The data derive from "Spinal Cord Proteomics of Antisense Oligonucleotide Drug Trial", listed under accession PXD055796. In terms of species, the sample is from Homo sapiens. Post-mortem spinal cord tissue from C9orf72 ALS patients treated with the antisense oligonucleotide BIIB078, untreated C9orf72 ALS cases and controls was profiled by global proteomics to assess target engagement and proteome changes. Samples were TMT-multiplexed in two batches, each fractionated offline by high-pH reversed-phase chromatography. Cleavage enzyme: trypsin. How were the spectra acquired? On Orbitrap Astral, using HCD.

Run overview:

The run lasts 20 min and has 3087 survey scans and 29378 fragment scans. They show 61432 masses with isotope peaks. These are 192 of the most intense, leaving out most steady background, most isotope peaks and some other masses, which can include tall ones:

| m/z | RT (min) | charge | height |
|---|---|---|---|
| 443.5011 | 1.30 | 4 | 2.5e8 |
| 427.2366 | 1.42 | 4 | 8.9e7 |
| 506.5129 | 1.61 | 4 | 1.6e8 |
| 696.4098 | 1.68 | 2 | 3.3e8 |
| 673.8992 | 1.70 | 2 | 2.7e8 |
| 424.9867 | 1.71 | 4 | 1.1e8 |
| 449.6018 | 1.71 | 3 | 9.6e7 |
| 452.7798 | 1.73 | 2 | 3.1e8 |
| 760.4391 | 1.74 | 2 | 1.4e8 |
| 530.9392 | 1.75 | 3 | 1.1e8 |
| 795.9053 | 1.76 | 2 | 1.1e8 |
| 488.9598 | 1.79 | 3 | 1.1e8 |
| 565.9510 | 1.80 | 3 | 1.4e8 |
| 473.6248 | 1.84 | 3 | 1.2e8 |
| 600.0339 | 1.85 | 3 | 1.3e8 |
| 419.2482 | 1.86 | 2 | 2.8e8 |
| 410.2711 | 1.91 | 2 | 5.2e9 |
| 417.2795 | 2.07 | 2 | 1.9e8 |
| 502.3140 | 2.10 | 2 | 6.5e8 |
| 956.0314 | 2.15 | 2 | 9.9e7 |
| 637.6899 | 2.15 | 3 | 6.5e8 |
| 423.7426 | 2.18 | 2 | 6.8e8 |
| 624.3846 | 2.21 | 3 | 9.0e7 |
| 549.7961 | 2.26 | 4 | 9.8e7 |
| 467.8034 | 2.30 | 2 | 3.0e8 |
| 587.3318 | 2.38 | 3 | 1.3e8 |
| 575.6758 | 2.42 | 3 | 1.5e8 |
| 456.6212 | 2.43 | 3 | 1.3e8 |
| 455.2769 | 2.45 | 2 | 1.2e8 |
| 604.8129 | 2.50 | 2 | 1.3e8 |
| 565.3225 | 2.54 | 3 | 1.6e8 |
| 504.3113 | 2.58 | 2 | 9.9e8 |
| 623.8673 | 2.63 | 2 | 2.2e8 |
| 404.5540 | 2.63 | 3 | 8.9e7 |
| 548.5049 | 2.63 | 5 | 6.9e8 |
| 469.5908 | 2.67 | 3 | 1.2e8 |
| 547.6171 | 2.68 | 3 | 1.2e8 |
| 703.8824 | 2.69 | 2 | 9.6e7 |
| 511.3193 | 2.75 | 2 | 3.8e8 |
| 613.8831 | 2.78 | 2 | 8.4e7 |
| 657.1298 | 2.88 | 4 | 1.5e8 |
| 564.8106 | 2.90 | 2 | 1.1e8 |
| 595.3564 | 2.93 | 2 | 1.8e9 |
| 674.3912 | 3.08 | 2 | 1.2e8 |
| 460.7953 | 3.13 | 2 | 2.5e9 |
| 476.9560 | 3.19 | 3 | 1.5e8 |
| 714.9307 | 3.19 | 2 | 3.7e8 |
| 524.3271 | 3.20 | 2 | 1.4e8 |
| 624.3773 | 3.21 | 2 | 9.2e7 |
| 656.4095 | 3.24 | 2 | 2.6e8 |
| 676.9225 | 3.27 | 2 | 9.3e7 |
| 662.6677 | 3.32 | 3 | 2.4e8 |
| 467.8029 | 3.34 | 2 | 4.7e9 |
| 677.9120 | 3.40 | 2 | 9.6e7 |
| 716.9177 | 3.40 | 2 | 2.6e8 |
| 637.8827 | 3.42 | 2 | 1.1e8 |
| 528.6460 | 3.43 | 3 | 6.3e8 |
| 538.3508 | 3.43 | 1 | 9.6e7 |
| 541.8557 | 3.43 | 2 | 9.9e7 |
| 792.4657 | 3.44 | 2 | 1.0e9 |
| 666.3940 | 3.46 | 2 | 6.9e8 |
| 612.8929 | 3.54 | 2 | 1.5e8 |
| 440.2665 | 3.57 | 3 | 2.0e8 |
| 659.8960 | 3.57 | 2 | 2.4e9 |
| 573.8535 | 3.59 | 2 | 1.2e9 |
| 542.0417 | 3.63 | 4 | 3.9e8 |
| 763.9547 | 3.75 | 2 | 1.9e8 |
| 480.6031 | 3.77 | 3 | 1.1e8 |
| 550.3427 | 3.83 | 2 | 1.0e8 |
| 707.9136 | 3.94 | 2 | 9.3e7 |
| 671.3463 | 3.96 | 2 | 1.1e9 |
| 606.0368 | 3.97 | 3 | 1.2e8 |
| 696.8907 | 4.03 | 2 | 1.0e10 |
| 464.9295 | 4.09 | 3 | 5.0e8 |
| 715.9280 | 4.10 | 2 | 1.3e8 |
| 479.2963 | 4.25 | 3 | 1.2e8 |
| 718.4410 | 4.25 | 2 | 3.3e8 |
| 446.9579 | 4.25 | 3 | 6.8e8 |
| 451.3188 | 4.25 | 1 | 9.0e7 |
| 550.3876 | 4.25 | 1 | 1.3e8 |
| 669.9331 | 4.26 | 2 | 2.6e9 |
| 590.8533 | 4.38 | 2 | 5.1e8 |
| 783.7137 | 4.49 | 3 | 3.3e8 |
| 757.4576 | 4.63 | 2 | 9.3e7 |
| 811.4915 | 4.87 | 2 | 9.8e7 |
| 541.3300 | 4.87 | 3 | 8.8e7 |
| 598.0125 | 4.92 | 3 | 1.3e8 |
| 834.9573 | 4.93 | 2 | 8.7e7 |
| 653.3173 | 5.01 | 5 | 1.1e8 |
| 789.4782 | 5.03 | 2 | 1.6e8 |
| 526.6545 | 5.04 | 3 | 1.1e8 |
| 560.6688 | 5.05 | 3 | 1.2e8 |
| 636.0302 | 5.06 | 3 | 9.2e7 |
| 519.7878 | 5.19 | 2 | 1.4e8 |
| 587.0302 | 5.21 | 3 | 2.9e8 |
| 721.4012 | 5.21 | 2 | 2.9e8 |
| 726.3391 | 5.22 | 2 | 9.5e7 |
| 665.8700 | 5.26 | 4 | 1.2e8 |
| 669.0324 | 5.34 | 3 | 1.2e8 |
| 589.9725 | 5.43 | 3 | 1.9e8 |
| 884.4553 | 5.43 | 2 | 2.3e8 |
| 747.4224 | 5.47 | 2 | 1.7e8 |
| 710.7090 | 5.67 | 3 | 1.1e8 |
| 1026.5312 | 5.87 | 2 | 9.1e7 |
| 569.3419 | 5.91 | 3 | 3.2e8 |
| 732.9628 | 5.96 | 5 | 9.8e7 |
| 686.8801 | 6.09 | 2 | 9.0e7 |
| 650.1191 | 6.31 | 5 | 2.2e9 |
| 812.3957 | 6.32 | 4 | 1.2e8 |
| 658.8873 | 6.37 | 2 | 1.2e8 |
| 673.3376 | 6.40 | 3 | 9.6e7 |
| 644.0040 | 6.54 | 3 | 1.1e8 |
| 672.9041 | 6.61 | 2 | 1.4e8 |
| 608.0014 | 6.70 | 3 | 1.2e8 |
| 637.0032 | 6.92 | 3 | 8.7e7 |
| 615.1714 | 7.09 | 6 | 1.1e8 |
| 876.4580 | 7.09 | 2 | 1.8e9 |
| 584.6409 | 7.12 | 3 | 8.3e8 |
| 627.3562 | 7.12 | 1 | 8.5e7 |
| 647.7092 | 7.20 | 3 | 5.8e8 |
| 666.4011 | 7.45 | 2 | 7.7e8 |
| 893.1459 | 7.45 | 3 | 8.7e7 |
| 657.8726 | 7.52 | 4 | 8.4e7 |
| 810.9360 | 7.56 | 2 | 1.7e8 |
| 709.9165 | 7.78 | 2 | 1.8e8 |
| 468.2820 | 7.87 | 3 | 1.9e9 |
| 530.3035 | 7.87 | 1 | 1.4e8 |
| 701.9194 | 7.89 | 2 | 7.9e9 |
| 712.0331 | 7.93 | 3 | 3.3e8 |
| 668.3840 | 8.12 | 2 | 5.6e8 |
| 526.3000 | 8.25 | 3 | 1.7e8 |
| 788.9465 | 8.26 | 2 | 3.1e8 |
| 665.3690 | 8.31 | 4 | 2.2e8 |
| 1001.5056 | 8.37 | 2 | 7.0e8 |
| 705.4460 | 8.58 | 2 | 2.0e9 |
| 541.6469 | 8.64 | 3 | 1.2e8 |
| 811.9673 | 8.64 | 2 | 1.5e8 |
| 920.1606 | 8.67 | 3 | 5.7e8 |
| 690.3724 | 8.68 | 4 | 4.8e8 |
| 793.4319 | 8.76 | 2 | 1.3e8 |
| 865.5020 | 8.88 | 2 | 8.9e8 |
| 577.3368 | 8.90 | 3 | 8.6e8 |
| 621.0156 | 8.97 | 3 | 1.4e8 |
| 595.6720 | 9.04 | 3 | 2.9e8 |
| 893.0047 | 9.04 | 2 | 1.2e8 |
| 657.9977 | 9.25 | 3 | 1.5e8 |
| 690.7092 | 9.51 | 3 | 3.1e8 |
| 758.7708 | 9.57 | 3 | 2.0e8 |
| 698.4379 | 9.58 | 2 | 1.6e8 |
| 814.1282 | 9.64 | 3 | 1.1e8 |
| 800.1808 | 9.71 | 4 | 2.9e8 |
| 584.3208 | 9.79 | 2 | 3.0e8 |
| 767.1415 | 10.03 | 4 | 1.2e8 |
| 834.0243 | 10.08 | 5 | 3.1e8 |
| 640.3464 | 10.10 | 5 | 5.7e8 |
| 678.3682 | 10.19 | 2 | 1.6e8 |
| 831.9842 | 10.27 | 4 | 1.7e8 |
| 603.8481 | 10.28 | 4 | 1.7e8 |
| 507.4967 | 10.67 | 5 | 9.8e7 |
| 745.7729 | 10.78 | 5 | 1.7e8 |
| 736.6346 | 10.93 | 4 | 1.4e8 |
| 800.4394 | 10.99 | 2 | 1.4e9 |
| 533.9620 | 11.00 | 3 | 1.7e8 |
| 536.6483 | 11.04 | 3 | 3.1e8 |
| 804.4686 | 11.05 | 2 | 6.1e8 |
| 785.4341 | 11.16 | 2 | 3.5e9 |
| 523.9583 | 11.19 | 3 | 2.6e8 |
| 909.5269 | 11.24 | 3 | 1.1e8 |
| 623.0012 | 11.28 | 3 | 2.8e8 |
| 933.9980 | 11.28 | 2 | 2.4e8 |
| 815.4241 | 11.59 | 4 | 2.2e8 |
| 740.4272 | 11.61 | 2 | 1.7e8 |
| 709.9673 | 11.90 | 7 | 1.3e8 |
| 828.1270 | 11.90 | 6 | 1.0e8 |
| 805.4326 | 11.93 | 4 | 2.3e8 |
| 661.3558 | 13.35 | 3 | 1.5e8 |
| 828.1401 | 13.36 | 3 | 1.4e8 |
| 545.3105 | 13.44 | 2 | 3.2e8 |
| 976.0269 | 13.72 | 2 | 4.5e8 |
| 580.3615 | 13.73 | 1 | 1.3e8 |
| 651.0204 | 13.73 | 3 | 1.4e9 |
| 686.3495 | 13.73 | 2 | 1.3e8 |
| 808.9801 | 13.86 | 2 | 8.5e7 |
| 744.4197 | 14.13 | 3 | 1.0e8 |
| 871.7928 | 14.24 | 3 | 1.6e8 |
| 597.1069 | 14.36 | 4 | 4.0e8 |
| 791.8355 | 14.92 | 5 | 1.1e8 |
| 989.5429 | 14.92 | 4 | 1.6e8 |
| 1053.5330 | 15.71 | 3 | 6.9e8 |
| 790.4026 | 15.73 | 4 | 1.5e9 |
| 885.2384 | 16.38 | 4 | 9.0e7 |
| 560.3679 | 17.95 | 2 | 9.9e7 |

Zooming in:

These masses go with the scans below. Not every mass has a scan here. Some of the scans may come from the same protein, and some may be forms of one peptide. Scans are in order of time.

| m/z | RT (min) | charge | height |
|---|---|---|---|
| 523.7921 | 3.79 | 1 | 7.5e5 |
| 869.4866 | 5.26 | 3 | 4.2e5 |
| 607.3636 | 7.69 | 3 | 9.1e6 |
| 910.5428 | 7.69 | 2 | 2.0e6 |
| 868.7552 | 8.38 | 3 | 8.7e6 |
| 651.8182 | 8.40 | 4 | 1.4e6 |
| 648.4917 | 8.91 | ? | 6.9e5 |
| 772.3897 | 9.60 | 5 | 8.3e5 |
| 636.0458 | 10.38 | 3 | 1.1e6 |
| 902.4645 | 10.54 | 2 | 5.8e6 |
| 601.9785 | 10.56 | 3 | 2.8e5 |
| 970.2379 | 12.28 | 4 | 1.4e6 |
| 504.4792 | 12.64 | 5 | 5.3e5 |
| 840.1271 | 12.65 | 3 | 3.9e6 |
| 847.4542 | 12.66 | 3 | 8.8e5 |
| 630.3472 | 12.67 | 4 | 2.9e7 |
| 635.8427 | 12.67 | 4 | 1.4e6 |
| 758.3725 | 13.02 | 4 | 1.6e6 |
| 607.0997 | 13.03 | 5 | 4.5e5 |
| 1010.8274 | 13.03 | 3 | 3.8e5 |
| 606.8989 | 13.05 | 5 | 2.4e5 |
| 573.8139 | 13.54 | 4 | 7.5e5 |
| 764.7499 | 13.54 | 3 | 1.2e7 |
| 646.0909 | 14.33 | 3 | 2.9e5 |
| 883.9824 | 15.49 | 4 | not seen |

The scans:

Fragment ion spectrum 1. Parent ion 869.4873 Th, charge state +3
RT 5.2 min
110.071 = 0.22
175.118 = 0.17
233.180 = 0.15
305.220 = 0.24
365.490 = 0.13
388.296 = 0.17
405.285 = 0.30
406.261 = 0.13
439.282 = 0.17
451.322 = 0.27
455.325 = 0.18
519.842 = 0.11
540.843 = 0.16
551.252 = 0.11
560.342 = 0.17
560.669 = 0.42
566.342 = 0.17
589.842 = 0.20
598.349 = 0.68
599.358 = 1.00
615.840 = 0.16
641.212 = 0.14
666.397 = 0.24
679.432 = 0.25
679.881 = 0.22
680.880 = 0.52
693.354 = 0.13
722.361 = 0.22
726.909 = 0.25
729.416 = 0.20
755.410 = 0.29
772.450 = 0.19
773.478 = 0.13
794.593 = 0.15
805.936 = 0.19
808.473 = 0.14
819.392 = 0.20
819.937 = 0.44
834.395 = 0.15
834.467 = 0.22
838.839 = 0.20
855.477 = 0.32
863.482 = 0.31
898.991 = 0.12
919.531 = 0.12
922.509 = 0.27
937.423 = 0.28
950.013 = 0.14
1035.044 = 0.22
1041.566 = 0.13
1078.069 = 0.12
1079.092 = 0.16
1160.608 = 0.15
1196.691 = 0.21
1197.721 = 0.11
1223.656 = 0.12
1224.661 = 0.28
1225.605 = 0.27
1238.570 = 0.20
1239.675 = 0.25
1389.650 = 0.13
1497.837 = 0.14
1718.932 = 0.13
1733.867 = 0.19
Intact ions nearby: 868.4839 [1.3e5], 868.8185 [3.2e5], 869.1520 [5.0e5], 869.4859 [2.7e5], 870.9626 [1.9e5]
What each peak is:
y1 451.32
b5++ 540.84
y2 566.34
b6-NH3++ 589.84
b6++ 598.35
y3 679.43
b7++ 679.88
y4 808.47
b11++ 898.99
y5 922.51
Peptide: (+304.21)-K(+304.21)TGQGDYPLNNELDK(+304.21) picked at isotope +2
Reliability: almost certain, 99%
Source protein: E3 UFM1-protein ligase 1 (UFL1, O94874)

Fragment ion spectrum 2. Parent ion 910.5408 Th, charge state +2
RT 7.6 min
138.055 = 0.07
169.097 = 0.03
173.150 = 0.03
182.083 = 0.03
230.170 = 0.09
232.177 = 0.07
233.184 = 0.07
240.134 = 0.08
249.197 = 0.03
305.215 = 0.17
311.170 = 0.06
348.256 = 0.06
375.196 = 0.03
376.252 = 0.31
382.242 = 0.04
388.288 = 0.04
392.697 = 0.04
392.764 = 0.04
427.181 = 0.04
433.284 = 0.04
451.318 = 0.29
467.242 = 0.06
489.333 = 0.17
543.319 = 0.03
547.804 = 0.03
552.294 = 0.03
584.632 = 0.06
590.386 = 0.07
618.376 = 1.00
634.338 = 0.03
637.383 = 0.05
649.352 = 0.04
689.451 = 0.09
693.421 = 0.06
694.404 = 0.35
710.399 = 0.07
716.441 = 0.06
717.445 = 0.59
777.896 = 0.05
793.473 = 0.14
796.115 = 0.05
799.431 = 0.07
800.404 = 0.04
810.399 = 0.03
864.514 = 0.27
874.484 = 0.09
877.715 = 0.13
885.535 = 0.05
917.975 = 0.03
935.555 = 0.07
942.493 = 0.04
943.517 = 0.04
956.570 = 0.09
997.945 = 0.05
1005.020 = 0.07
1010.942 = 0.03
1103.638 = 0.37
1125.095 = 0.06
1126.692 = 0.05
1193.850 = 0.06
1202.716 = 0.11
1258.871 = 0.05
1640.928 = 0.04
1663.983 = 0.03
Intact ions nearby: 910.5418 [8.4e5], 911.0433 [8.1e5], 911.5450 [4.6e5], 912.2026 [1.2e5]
What each peak is:
int(PA) 169.10
int(PAA) 240.13
tag ion 305.22
int(PAAA) 311.17
a1 348.26
b1 376.25
y1 451.32
b2 489.33
y9-H2O++ 543.32
a3 590.39
b3 618.38
y3 637.38
a4 689.45
y4 694.40
b4 717.45
y5 793.47
y6 864.51
b6 885.54
y7 935.56
b7 956.57
y9 1103.64
y10 1202.72
Peptide: (+304.21)-ALEVPAAAVGGEK(+304.21)
Reliability: almost certain, 99%
Source protein: Lethal(2) giant larvae protein homolog 1 (LLGL1, Q15334)

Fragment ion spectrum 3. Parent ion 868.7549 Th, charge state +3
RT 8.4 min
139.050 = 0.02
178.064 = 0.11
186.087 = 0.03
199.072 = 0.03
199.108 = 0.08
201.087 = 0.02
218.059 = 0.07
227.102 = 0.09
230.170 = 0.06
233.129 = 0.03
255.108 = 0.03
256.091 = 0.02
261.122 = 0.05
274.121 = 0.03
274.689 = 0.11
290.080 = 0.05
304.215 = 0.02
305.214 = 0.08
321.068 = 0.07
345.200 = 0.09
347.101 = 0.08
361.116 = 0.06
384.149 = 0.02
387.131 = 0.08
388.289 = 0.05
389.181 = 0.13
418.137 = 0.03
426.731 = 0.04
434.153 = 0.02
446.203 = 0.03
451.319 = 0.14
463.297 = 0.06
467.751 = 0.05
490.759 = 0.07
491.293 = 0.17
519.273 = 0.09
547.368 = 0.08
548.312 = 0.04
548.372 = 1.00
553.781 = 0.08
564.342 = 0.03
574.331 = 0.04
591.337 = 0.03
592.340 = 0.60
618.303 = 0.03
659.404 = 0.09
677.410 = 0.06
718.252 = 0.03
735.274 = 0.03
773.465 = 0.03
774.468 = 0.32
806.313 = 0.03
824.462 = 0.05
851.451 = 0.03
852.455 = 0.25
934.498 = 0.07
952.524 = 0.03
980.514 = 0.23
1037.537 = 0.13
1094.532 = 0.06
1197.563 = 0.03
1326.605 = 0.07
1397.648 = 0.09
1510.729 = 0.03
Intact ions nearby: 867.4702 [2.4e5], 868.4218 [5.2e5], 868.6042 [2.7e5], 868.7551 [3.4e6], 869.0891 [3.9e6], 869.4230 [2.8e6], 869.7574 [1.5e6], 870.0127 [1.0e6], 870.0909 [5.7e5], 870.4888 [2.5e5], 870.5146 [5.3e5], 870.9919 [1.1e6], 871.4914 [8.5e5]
What each peak is:
int(QG) 186.09
int(TP) 199.11
int(EA) 201.09
int(GC(+57.02)) 218.06
int(PE) 227.10
int(PY-CO) 233.13
int(PY) 261.12
int(LC(+57.02)) 274.12
y2++ 274.69
int(C(+57.02)E) 290.08
tag ion 305.21
int(C(+57.02)C(+57.02)) 321.07
int(GC(+57.02)E) 347.10
int(C(+57.02)EA) 361.12
int(C(+57.02)PE) 387.13
int(PYQ) 389.18
int(GC(+57.02)EA) 418.14
int(LC(+57.02)C(+57.02)) 434.15
int(PYQG) 446.20
y1 451.32
a1 463.30
y5++ 467.75
b1 491.29
y2 548.37
a2 564.34
b2-H2O 574.33
b2 592.34
y3-H2O 659.40
y3 677.41
int(PYQGC(+57.02)E) 735.27
y4 774.47
a4 824.46
b4 852.46
y5 934.50
a5 952.52
b5 980.51
b6 1037.54
y6 1094.53
b7 1197.56
b8 1326.61
b9 1397.65
b10 1510.73
Peptide: (+304.21)-WTPYQGC(+57.02)EALC(+57.02)C(+57.02)PEPK(+304.21)
Reliability: almost certain, 99%
Source protein: C4b-binding protein alpha chain (C4BPA, P04003)

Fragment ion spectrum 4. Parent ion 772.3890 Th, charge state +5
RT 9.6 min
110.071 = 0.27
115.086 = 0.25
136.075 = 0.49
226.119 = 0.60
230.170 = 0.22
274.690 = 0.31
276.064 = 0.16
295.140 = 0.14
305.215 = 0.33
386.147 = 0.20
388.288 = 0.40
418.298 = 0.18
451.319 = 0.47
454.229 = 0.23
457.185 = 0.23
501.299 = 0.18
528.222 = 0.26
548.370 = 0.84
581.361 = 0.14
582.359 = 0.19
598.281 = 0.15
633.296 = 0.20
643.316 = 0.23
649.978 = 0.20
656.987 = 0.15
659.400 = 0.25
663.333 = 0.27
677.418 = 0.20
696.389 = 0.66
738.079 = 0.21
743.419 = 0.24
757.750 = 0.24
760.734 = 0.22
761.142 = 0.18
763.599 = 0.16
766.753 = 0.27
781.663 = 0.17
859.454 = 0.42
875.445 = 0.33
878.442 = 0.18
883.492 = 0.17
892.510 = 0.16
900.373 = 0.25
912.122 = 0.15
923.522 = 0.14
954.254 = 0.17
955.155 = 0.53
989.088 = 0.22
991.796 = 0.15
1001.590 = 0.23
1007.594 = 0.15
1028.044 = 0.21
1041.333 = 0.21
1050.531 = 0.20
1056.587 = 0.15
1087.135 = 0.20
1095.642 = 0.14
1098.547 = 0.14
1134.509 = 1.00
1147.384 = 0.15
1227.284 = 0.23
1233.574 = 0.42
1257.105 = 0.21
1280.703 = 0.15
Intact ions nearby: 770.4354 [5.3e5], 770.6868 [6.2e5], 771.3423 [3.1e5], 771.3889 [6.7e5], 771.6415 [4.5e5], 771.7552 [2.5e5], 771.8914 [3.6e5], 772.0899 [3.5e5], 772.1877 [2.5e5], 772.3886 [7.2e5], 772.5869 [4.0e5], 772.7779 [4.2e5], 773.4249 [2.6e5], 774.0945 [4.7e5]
What each peak is:
immonium Y 136.08
y2++ 274.69
tag ion 305.22
int(PQC(+57.02)) 386.15
b1 418.30
y1 451.32
int(PQVE) 454.23
int(PQC(+57.02)A) 457.19
y6++ 501.30
int(PQC(+57.02)AA) 528.22
y2 548.37
b2 581.36
b2 isotope 582.36
y3-H2O 659.40
y3 677.42
b3 696.39
b4 859.45
y18+++ 875.45
y10++ 883.49
y6 1001.59
b6 1134.51
b7 1233.57
Peptide: (+304.21)-LYDYC(+57.02)DVPQC(+57.02)AAPSFDC(+57.02)GK(+304.21)PQVEPK(+304.21) picked at isotope +1
Reliability: highly likely, 90%
Source protein: Plasminogen (PLG, P00747)

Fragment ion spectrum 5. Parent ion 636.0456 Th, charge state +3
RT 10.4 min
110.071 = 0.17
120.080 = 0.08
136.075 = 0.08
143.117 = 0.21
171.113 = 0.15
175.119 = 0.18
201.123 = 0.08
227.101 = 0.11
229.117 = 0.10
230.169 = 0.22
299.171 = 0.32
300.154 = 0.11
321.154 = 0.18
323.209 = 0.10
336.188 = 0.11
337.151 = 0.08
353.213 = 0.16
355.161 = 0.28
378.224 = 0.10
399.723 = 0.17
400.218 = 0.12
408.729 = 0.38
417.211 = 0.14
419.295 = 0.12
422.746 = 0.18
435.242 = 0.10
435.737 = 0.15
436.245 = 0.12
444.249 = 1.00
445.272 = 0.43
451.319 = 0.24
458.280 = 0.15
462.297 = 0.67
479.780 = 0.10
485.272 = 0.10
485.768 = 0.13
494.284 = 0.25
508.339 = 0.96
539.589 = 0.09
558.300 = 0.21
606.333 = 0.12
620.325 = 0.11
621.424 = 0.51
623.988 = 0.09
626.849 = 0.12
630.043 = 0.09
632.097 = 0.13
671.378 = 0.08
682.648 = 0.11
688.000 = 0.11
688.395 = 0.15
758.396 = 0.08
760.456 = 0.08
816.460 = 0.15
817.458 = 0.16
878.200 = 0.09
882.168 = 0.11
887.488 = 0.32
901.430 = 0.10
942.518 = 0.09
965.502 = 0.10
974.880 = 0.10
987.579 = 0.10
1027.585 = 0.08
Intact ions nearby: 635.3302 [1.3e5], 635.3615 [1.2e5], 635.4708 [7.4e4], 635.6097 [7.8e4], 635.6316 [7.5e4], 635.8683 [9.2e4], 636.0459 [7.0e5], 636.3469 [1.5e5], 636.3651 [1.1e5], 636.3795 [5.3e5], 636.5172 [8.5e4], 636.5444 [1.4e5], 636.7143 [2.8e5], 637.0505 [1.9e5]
What each peak is:
int(AV-CO) 143.12
int(AV) 171.11
int(VE-CO) 201.12
int(PE) 227.10
int(VE) 229.12
int(QAV) 299.17
int(AVE) 300.15
b3-NH3++ 336.19
int(PEQ-H2O) 337.15
int(PEQ) 355.16
b4-H2O++ 399.72
b4-NH3++ 400.22
b4++ 408.73
b5-H2O++ 435.24
b5-NH3++ 435.74
b5++ 444.25
y1 451.32
b1 462.30
b6-NH3++ 485.27
y2 508.34
b7++ 558.30
y3 621.42
p-H2O+++ 630.04
b3 688.40
b4 816.46
b5 887.49
Peptide: (+304.21)-R(+0.98)PEQAVEAVLGK(+304.21)
Reliability: highly likely, 90%
Source protein: Lethal(2) giant larvae protein homolog 1 (LLGL1, Q15334)

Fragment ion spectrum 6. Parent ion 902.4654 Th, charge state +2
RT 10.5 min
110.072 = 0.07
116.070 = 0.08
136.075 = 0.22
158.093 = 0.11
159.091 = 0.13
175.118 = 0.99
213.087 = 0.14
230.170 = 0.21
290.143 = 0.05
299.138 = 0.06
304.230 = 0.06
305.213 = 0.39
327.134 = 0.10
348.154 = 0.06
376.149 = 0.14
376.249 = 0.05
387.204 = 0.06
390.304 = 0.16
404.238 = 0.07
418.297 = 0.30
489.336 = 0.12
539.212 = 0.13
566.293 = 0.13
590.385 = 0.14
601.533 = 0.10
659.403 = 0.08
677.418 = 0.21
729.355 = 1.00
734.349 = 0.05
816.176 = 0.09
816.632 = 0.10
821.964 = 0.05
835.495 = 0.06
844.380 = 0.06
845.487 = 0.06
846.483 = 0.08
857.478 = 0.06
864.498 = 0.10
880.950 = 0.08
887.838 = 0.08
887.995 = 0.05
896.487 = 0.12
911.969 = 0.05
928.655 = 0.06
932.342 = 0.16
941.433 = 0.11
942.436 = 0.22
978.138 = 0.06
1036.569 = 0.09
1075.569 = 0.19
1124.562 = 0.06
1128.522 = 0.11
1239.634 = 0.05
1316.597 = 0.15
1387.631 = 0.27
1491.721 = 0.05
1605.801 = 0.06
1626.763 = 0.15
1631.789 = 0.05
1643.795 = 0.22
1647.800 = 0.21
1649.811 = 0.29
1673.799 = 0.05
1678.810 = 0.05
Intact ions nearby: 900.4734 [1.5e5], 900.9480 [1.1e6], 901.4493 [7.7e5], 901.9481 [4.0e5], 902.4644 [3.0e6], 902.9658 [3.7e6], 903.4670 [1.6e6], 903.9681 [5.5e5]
What each peak is:
immonium Y 136.08
y1-NH3 158.09
immonium W 159.09
y1 175.12
int(PD) 213.09
y2 290.14
int(YY-CO) 299.14
tag ion 305.21
int(YY) 327.13
int(PDY) 376.15
a1 390.30
b1 418.30
b2 489.34
int(PDYY) 539.21
y4 566.29
b3 590.39
b4-H2O 659.40
b4 677.42
y5 729.36
y6 844.38
b5-H2O 845.49
y7 941.43
b7 1075.57
Peptide: (+304.21)-LATSWPDYYIDR
Reliability: almost certain, 99%
Source protein: Disheveled-associated activator of morphogenesis 2 (DAAM2, Q86T65)

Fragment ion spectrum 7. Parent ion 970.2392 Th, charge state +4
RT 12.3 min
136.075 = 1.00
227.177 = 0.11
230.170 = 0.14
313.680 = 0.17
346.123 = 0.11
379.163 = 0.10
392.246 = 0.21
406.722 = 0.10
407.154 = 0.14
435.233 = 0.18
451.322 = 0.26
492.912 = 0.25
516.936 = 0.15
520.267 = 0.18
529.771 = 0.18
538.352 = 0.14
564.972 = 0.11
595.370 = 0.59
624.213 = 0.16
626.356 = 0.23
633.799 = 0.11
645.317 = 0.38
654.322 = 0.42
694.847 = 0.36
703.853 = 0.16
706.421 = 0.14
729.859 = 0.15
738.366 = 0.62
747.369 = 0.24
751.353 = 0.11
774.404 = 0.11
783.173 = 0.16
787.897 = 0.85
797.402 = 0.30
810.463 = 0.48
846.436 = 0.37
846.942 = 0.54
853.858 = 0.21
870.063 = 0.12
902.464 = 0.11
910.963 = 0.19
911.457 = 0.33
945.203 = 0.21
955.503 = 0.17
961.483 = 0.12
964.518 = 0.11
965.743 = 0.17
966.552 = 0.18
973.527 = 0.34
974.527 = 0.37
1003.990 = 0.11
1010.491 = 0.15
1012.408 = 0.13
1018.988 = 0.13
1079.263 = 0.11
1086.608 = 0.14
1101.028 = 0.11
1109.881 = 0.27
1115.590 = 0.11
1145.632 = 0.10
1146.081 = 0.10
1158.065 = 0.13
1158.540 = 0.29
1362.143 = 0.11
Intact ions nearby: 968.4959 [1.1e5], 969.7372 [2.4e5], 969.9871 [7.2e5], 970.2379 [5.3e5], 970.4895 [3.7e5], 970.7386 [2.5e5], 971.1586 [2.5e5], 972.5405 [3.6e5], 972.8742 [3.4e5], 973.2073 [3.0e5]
What each peak is:
immonium Y 136.08
int(LL) 227.18
b3++ 313.68
int(ETD) 346.12
int(YSQ) 379.16
b1 392.25
b4++ 406.72
int(YDQ) 407.15
b5++ 435.23
y1 451.32
b7-H2O++ 520.27
y2 538.35
y3 595.37
b3 626.36
b9-H2O++ 645.32
b9++ 654.32
b10-H2O++ 694.85
b10++ 703.85
b11-H2O++ 738.37
b11++ 747.37
b12-H2O++ 787.90
y5 810.46
b13++ 846.44
b13++ isotope 846.94
b14++ 910.96
b14++ isotope 911.46
b15++ 961.48
y6 973.53
y6 isotope 974.53
b16++ 1018.99
y7 1086.61
Peptide: (+304.21)-SPHWGSTYSVSVVETDYDQYALLYSQGSK(+304.21) picked at isotope +2
Reliability: almost certain, 99%
Source protein: Prostaglandin-H2 D-isomerase (PTGDS, P41222)

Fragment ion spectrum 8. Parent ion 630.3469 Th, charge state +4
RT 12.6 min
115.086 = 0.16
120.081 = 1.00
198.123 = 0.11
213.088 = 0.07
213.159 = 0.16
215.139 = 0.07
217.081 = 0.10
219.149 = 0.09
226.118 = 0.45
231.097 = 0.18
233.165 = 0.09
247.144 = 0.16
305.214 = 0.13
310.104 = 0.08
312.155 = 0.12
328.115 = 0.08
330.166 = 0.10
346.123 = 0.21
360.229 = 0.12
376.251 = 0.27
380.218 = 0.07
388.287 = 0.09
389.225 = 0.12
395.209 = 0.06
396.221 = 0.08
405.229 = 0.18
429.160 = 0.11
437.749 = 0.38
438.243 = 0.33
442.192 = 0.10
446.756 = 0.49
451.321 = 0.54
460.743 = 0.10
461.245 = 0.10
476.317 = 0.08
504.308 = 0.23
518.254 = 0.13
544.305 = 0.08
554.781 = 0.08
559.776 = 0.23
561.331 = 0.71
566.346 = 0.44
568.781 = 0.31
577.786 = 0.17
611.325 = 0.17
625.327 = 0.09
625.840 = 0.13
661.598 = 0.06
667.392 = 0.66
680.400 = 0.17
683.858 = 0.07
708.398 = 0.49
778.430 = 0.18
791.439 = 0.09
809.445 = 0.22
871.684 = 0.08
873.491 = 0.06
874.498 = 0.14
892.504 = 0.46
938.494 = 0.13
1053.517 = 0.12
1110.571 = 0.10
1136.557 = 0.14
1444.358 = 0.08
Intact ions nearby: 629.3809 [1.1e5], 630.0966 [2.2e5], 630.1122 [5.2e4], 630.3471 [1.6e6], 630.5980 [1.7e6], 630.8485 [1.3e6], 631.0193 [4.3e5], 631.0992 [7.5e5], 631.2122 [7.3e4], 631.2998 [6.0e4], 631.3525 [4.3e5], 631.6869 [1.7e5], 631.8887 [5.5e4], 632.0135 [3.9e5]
What each peak is:
immonium F 120.08
int(PQ-CO) 198.12
int(TE-H2O) 213.09
int(IV) 213.16
int(TI) 215.14
int(DT) 217.08
int(VF-CO) 219.15
int(PQ) 226.12
int(TE) 231.10
int(VF) 247.14
tag ion 305.21
int(DTI-H2O) 312.16
int(TED-H2O) 328.12
int(DTI) 330.17
int(TED) 346.12
int(IVF) 360.23
b1 376.25
y4-H2O++ 389.23
y5-H2O++ 437.75
y5-NH3++ 438.24
int(PQTD) 442.19
y5++ 446.76
y1 451.32
a2 476.32
b2 504.31
b3-NH3 544.31
b3 561.33
y2 566.35
p-H2O++++ 625.84
y3 667.39
a4 680.40
b4 708.40
y4-NH3 778.43
b5-H2O 791.44
b5 809.45
y5-H2O 874.50
y5 892.50
b6 938.49
b7 1053.52
b8-H2O 1136.56
Peptide: (+304.21)-AQGFTEDTIVFLPQTDK(+304.21)
Reliability: almost certain, 99%
Source protein: Prostaglandin-H2 D-isomerase (PTGDS, P41222)

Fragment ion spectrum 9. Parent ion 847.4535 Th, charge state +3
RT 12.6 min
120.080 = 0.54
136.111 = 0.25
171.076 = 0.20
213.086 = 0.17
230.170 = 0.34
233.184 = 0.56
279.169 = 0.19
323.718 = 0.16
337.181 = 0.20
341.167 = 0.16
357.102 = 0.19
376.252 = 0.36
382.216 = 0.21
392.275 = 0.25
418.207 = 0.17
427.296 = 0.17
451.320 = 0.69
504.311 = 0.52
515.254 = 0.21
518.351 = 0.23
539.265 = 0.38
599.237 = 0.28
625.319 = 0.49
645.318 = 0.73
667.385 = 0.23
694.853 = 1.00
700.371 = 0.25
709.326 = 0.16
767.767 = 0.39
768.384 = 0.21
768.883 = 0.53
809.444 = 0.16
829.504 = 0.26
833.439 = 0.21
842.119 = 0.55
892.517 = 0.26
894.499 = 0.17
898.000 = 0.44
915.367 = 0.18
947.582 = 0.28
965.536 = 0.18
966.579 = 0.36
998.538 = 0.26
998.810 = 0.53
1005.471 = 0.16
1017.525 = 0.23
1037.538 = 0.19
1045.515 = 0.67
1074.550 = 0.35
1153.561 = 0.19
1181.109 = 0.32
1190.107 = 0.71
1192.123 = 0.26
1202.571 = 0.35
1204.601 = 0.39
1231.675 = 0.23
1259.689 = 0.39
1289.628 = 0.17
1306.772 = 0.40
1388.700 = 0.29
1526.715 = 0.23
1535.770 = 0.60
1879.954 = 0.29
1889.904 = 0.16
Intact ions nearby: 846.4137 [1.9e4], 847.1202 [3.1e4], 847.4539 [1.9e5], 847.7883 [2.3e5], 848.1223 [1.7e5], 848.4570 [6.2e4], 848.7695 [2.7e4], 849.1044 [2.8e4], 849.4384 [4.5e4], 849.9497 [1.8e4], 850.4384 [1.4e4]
Relative to scan 8, the neutral mass is about 21.98 Da heavier. Recurring here: scan 8's b1, b2, b5 and y1.
What each peak is:
immonium F 120.08
b1 376.25
y1 451.32
b2 504.31
b5 809.44
y16-NH3++ 1074.55
b9 1289.63
b10 1388.70
b11 1535.77
Peptide: (+304.21)-AQGFTEDTIVFLPQTDK(+304.21) + a sodium ion in place of a proton (+21.982 Da) (site open)
Reliability: highly likely, 90%
Source protein: Prostaglandin-H2 D-isomerase (PTGDS, P41222)

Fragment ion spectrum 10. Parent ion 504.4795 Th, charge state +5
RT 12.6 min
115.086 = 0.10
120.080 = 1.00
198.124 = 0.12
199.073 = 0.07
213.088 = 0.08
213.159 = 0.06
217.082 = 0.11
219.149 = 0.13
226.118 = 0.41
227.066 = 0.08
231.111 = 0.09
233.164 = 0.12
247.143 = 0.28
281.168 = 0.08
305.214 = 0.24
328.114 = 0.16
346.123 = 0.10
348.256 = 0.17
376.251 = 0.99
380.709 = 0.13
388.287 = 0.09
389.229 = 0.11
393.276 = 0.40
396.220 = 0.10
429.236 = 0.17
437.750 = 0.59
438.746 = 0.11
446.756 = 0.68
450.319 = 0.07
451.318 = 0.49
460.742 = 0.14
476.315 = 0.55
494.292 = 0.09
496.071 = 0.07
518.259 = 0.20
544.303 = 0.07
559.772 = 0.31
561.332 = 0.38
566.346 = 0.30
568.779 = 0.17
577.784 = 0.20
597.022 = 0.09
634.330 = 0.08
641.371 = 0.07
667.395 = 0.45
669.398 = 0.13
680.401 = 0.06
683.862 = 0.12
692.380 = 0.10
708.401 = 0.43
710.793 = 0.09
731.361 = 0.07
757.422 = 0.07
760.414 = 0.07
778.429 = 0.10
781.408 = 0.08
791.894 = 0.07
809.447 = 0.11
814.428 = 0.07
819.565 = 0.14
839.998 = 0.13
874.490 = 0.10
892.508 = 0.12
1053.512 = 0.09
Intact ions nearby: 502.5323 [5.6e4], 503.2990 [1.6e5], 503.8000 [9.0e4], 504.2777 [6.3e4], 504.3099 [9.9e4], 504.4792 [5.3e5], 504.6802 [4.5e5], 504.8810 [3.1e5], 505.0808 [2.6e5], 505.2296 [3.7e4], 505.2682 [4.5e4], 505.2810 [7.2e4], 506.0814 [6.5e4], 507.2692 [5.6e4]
The same neutral mass as scan 8, in a different charge state and at about the same time. The peaks in common include scan 8's b4, b5, b7, y1, y2, y3, y5 and y5++.
What each peak is:
immonium F 120.08
int(PQ-CO) 198.12
int(DT-H2O) 199.07
int(IV) 213.16
int(DT) 217.08
int(VF-CO) 219.15
int(PQ) 226.12
int(VF) 247.14
tag ion 305.21
int(TED-H2O) 328.11
int(TED) 346.12
a1 348.26
b1 376.25
y4-H2O++ 389.23
int(DTIV) 429.24
y5-H2O++ 437.75
y5++ 446.76
y1 451.32
a2 476.32
y6-H2O++ 494.29
b3-NH3 544.30
b3 561.33
y2 566.35
y3 667.40
a4 680.40
b4 708.40
y4-NH3 778.43
b5 809.45
y5-H2O 874.49
y5 892.51
b7 1053.51
Peptide: (+304.21)-AQGFTEDTIVFLPQTDK(+304.21)
Reliability: almost certain, 99%
Source protein: Prostaglandin-H2 D-isomerase (PTGDS, P41222)

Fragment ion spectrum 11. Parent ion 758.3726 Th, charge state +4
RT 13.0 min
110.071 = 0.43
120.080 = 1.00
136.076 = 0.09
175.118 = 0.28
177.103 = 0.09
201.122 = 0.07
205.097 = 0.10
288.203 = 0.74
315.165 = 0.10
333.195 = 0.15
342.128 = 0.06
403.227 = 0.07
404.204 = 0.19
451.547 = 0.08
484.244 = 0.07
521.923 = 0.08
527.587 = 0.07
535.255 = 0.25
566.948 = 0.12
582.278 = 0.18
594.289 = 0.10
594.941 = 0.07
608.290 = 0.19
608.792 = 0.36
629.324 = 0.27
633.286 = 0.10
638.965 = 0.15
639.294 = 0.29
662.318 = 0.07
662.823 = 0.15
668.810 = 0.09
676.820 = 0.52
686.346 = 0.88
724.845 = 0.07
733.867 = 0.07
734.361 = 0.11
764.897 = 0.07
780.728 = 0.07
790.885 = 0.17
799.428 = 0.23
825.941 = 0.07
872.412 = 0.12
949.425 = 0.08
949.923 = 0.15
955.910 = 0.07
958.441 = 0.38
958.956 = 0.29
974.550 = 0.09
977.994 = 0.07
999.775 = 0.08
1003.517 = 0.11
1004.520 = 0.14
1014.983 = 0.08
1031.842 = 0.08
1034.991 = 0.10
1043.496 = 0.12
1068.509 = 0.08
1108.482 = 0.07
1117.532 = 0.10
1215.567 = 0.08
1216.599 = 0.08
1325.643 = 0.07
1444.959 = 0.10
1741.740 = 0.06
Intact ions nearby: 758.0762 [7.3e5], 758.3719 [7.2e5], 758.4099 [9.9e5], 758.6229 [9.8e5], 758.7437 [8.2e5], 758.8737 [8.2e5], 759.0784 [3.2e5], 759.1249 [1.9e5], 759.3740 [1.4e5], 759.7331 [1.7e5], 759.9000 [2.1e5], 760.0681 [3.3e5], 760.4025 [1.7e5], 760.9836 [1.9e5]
What each peak is:
immonium H 110.07
immonium F 120.08
immonium Y 136.08
y1 175.12
int(GF-CO) 177.10
int(GF) 205.10
y2 288.20
y5++ 315.17
int(PED) 342.13
y3 403.23
b4++ 404.20
b8+++ 451.55
b7++ 608.29
y5 629.32
b13+++ 638.97
b13+++ isotope 639.29
b8++ 676.82
y6 686.35
b9-NH3++ 724.85
y7 799.43
b13-NH3++ 949.43
b13-NH3++ isotope 949.92
y9 1003.52
y9 isotope 1004.52
b6 1068.51
b7 1215.57
Peptide: (+304.21)-YSHDFNFHINYGDLGFLGPEDLR
Reliability: almost certain, 99%
Source protein: Hypoxia up-regulated protein 1 (HYOU1, Q9Y4L1)

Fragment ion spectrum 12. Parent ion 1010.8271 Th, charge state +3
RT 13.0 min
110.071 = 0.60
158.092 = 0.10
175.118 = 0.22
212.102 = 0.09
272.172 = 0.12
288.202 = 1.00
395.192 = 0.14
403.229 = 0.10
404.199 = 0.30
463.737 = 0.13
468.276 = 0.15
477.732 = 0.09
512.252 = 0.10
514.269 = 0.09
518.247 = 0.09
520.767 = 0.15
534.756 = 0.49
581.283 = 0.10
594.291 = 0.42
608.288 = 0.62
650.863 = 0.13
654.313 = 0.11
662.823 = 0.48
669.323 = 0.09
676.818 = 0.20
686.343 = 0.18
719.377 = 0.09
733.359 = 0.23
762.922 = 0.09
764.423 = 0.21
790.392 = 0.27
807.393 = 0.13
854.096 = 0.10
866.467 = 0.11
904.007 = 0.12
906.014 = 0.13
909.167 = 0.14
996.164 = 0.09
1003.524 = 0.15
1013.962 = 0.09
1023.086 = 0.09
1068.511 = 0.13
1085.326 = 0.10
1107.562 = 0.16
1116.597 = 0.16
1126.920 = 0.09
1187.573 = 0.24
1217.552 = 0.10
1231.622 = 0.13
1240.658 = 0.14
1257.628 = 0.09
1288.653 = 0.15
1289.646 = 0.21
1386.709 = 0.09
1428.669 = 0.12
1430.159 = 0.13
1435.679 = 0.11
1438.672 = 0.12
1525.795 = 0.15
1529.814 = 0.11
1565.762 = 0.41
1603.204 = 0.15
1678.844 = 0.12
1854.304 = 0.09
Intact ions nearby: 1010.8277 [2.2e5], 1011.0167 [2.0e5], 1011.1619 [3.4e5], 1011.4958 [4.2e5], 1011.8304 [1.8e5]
Same neutral mass as scan 11, at another charge and at about the same time. Recurring here: scan 11's b6, b7++, b8++, y1, y2, y3, y6 and y9.
What each peak is:
immonium H 110.07
y1-NH3 158.09
y1 175.12
y2 288.20
b4-H2O++ 395.19
y3 403.23
b4++ 404.20
b1 468.28
b5++ 477.73
b6++ 534.76
b7++ 608.29
y6-NH3 669.32
b8++ 676.82
y6 686.34
b9++ 733.36
b4 807.39
y9 1003.52
b6 1068.51
y10 1116.60
y11 1231.62
y12 1288.65
y12 isotope 1289.65
b22++ 1428.67
y14 1565.76
y15 1678.84
Peptide: (+304.21)-YSHDFNFHINYGDLGFLGPEDLR
Reliability: almost certain, 99%
Source protein: Hypoxia up-regulated protein 1 (HYOU1, Q9Y4L1)

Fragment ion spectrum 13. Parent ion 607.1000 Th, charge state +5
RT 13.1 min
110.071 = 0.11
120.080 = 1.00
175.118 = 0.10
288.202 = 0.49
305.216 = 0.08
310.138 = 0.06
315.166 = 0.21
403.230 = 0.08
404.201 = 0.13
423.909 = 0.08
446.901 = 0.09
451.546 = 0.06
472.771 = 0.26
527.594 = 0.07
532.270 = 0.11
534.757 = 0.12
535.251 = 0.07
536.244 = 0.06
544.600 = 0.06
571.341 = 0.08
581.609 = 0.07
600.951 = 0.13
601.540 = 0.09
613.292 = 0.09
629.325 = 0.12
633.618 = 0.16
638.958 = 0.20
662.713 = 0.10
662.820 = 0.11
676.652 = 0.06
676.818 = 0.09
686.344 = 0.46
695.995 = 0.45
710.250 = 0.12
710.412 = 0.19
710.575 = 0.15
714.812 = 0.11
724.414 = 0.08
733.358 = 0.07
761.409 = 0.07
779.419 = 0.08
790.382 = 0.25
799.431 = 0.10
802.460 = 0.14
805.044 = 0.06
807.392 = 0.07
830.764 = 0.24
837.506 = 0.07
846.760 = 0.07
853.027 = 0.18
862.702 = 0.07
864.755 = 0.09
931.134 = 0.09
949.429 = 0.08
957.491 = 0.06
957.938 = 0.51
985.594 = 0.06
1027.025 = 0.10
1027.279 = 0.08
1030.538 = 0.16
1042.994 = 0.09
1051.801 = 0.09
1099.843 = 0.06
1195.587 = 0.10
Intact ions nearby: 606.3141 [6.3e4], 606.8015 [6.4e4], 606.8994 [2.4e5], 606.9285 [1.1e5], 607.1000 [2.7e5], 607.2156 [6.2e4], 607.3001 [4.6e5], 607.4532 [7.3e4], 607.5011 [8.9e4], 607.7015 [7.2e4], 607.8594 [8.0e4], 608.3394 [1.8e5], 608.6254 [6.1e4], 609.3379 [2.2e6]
What each peak is:
immonium H 110.07
immonium F 120.08
y1 175.12
y2 288.20
tag ion 305.22
y5++ 315.17
y3 403.23
b4++ 404.20
b8+++ 451.55
y4 532.27
b6++ 534.76
b11+++ 581.61
y5 629.33
b13+++ 638.96
b14+++ 676.65
b8++ 676.82
y6 686.34
b9++ 733.36
b10++ 790.38
y7 799.43
b4 807.39
b13-NH3++ 949.43
b13++ 957.94
b15++ 1042.99
Peptide: (+304.21)-YSHDFNFHINYGDLGFLGPEDLR picked at isotope +1
Reliability: almost certain, 99%
Source protein: Hypoxia up-regulated protein 1 (HYOU1, Q9Y4L1)

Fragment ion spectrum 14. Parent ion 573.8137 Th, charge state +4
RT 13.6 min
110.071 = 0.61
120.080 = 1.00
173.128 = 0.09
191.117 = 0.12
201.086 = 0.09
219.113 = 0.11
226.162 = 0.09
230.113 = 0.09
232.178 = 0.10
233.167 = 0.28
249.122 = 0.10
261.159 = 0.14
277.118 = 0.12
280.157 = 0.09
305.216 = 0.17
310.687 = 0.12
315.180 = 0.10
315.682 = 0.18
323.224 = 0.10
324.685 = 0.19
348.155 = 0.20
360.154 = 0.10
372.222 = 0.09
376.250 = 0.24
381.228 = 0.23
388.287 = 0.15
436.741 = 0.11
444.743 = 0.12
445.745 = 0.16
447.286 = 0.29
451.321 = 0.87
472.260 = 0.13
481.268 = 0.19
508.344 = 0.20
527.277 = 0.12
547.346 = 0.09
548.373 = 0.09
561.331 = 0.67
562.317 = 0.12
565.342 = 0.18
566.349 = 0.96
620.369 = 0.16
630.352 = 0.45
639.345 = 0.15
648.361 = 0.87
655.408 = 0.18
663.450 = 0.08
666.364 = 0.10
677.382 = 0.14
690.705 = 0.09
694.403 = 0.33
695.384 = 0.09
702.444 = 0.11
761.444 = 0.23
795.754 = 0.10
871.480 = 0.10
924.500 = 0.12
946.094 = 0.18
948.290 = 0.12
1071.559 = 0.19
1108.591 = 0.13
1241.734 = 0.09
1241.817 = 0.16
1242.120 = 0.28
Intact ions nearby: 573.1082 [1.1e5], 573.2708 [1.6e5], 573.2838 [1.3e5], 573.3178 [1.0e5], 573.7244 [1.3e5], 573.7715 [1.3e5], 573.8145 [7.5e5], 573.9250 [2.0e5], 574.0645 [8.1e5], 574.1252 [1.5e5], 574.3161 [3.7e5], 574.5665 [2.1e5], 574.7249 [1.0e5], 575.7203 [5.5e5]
What each peak is:
immonium F 120.08
int(AF-CO) 191.12
int(EA) 201.09
int(AF) 219.11
y1++ 226.16
int(TQ) 230.11
int(FE-CO) 249.12
int(FI) 261.16
int(FE) 277.12
tag ion 305.22
int(EAF) 348.16
b1 376.25
b2 447.29
y1 451.32
y6-H2O++ 527.28
b3 561.33
y2 566.35
a4 620.37
b4-H2O 630.35
b4 648.36
y8++ 666.36
y3-NH3 677.38
y3 694.40
b5 761.44
y5 924.50
y6 1071.56
b8 1108.59
Peptide: (+304.21)-AANSLEAFIFETQDK(+304.21)
Reliability: almost certain, 99%
Source protein: Hypoxia up-regulated protein 1 (HYOU1, Q9Y4L1)

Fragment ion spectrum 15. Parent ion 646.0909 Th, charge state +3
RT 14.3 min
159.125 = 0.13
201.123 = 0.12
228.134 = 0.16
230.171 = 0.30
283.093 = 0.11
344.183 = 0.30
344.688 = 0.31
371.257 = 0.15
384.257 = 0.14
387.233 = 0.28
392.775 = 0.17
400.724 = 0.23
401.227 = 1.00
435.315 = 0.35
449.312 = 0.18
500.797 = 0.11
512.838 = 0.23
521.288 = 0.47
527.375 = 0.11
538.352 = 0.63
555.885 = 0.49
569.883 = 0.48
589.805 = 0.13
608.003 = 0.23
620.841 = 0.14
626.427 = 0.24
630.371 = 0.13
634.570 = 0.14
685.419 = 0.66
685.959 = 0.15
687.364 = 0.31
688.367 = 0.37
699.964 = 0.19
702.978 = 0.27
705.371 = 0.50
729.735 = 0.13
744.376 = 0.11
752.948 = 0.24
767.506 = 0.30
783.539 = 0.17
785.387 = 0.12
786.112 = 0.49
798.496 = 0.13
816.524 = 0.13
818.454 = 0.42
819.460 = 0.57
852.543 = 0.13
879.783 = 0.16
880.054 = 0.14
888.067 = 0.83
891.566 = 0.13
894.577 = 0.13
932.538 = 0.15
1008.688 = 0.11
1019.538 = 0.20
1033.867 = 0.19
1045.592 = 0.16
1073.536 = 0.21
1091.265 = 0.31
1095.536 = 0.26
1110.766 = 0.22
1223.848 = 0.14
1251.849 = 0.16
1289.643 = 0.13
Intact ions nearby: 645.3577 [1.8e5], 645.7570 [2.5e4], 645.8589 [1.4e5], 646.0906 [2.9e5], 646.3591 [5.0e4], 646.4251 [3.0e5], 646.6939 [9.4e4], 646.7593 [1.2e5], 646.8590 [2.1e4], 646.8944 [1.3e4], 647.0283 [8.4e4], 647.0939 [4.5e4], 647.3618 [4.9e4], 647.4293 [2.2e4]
What each peak is:
b4-NH3++ 384.26
b4++ 392.78
b5++ 449.31
y2 538.35
b7++ 569.88
b8++ 626.43
y3 685.42
b9++ 699.96
b4-NH3 767.51
y4 798.50
y5-NH3 894.58
a8 1223.85
b8 1251.85
Peptide: (+304.21)-RPLILQLIFSK(+304.21)
Reliability: almost certain, 98%
Source protein: Dynamin-2 (DNM2, P50570)

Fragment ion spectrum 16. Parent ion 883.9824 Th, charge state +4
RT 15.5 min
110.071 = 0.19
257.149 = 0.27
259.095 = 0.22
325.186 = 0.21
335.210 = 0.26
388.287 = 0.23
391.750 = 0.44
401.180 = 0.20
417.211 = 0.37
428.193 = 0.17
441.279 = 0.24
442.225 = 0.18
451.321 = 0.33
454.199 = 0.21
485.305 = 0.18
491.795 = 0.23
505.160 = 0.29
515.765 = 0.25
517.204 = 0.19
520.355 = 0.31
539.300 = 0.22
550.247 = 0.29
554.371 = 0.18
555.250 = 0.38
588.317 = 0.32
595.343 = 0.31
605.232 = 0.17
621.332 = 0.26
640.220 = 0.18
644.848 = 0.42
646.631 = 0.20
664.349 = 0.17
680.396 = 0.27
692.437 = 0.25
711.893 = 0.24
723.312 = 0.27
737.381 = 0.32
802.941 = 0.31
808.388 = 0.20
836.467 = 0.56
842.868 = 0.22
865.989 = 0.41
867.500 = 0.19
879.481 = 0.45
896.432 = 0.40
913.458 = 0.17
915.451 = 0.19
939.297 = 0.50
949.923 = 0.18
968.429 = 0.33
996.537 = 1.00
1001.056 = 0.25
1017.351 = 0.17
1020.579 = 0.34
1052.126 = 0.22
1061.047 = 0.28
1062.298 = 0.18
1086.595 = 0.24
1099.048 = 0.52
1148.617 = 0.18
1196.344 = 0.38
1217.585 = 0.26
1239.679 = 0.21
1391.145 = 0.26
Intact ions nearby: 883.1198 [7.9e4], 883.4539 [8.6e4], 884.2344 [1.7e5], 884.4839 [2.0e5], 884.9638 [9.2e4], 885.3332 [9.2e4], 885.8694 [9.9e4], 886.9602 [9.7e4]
What each peak is: nothing assigned
Peptide: unidentified

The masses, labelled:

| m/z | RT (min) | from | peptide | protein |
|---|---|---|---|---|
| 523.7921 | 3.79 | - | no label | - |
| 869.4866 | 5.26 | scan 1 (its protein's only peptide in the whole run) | (+304.21)-K(+304.21)TGQGDYPLNNELDK(+304.21) picked at isotope +2 | UFL1 (rests on one peptide) |
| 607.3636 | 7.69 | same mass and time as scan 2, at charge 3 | (+304.21)-ALEVPAAAVGGEK(+304.21) | LLGL1 |
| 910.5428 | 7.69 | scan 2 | (+304.21)-ALEVPAAAVGGEK(+304.21) | LLGL1 |
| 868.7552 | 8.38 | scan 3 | (+304.21)-WTPYQGC(+57.02)EALC(+57.02)C(+57.02)PEPK(+304.21) | C4BPA |
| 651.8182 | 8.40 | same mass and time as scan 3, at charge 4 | (+304.21)-WTPYQGC(+57.02)EALC(+57.02)C(+57.02)PEPK(+304.21) | C4BPA |
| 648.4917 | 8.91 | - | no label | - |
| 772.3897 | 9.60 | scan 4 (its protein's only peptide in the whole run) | (+304.21)-LYDYC(+57.02)DVPQC(+57.02)AAPSFDC(+57.02)GK(+304.21)PQVEPK(+304.21) picked at isotope +1 | PLG (rests on one peptide) |
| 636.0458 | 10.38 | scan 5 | (+304.21)-R(+0.98)PEQAVEAVLGK(+304.21) | LLGL1 |
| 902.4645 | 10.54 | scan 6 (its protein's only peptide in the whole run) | (+304.21)-LATSWPDYYIDR | DAAM2 (rests on one peptide) |
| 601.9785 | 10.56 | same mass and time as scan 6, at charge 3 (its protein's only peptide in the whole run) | (+304.21)-LATSWPDYYIDR | DAAM2 (rests on one peptide) |
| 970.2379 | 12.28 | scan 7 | (+304.21)-SPHWGSTYSVSVVETDYDQYALLYSQGSK(+304.21) picked at isotope +2 | PTGDS |
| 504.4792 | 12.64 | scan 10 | (+304.21)-AQGFTEDTIVFLPQTDK(+304.21) | PTGDS |
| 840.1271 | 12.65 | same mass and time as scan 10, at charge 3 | (+304.21)-AQGFTEDTIVFLPQTDK(+304.21) | PTGDS |
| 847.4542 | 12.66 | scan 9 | (+304.21)-AQGFTEDTIVFLPQTDK(+304.21) and a sodium ion in place of a proton (+21.982 Da), position not fixed by the fragments | PTGDS |
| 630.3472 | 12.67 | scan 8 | (+304.21)-AQGFTEDTIVFLPQTDK(+304.21) | PTGDS |
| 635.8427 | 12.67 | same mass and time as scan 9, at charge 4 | (+304.21)-AQGFTEDTIVFLPQTDK(+304.21) with a sodium ion in place of a proton (+21.982 Da); the site is not settled | PTGDS |
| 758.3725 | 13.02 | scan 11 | (+304.21)-YSHDFNFHINYGDLGFLGPEDLR | HYOU1 |
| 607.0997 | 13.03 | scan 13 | (+304.21)-YSHDFNFHINYGDLGFLGPEDLR picked at isotope +1 | HYOU1 |
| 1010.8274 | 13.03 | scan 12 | (+304.21)-YSHDFNFHINYGDLGFLGPEDLR | HYOU1 |
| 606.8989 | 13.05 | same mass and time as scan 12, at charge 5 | (+304.21)-YSHDFNFHINYGDLGFLGPEDLR | HYOU1 |
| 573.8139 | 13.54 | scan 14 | (+304.21)-AANSLEAFIFETQDK(+304.21) | HYOU1 |
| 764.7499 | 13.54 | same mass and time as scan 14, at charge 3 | (+304.21)-AANSLEAFIFETQDK(+304.21) | HYOU1 |
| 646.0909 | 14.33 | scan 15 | (+304.21)-RPLILQLIFSK(+304.21) | DNM2 |
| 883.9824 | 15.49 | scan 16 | no label | - |

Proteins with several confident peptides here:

- Scans 2 and 5: 2 peptides of Lethal(2) giant larvae protein homolog 1 (LLGL1, Q15334). These scans cover residues 756-780 of its 1064 residues.
- Scans 7, 8, 9 and 10: 2 peptides of Prostaglandin-H2 D-isomerase (PTGDS, P41222). These scans cover residues 109-137 and 169-185 of its 190 residues.
- Scans 11, 12, 13 and 14: 2 peptides of Hypoxia up-regulated protein 1 (HYOU1, Q9Y4L1). These scans cover residues 487-509 and 739-753 of its 999 residues.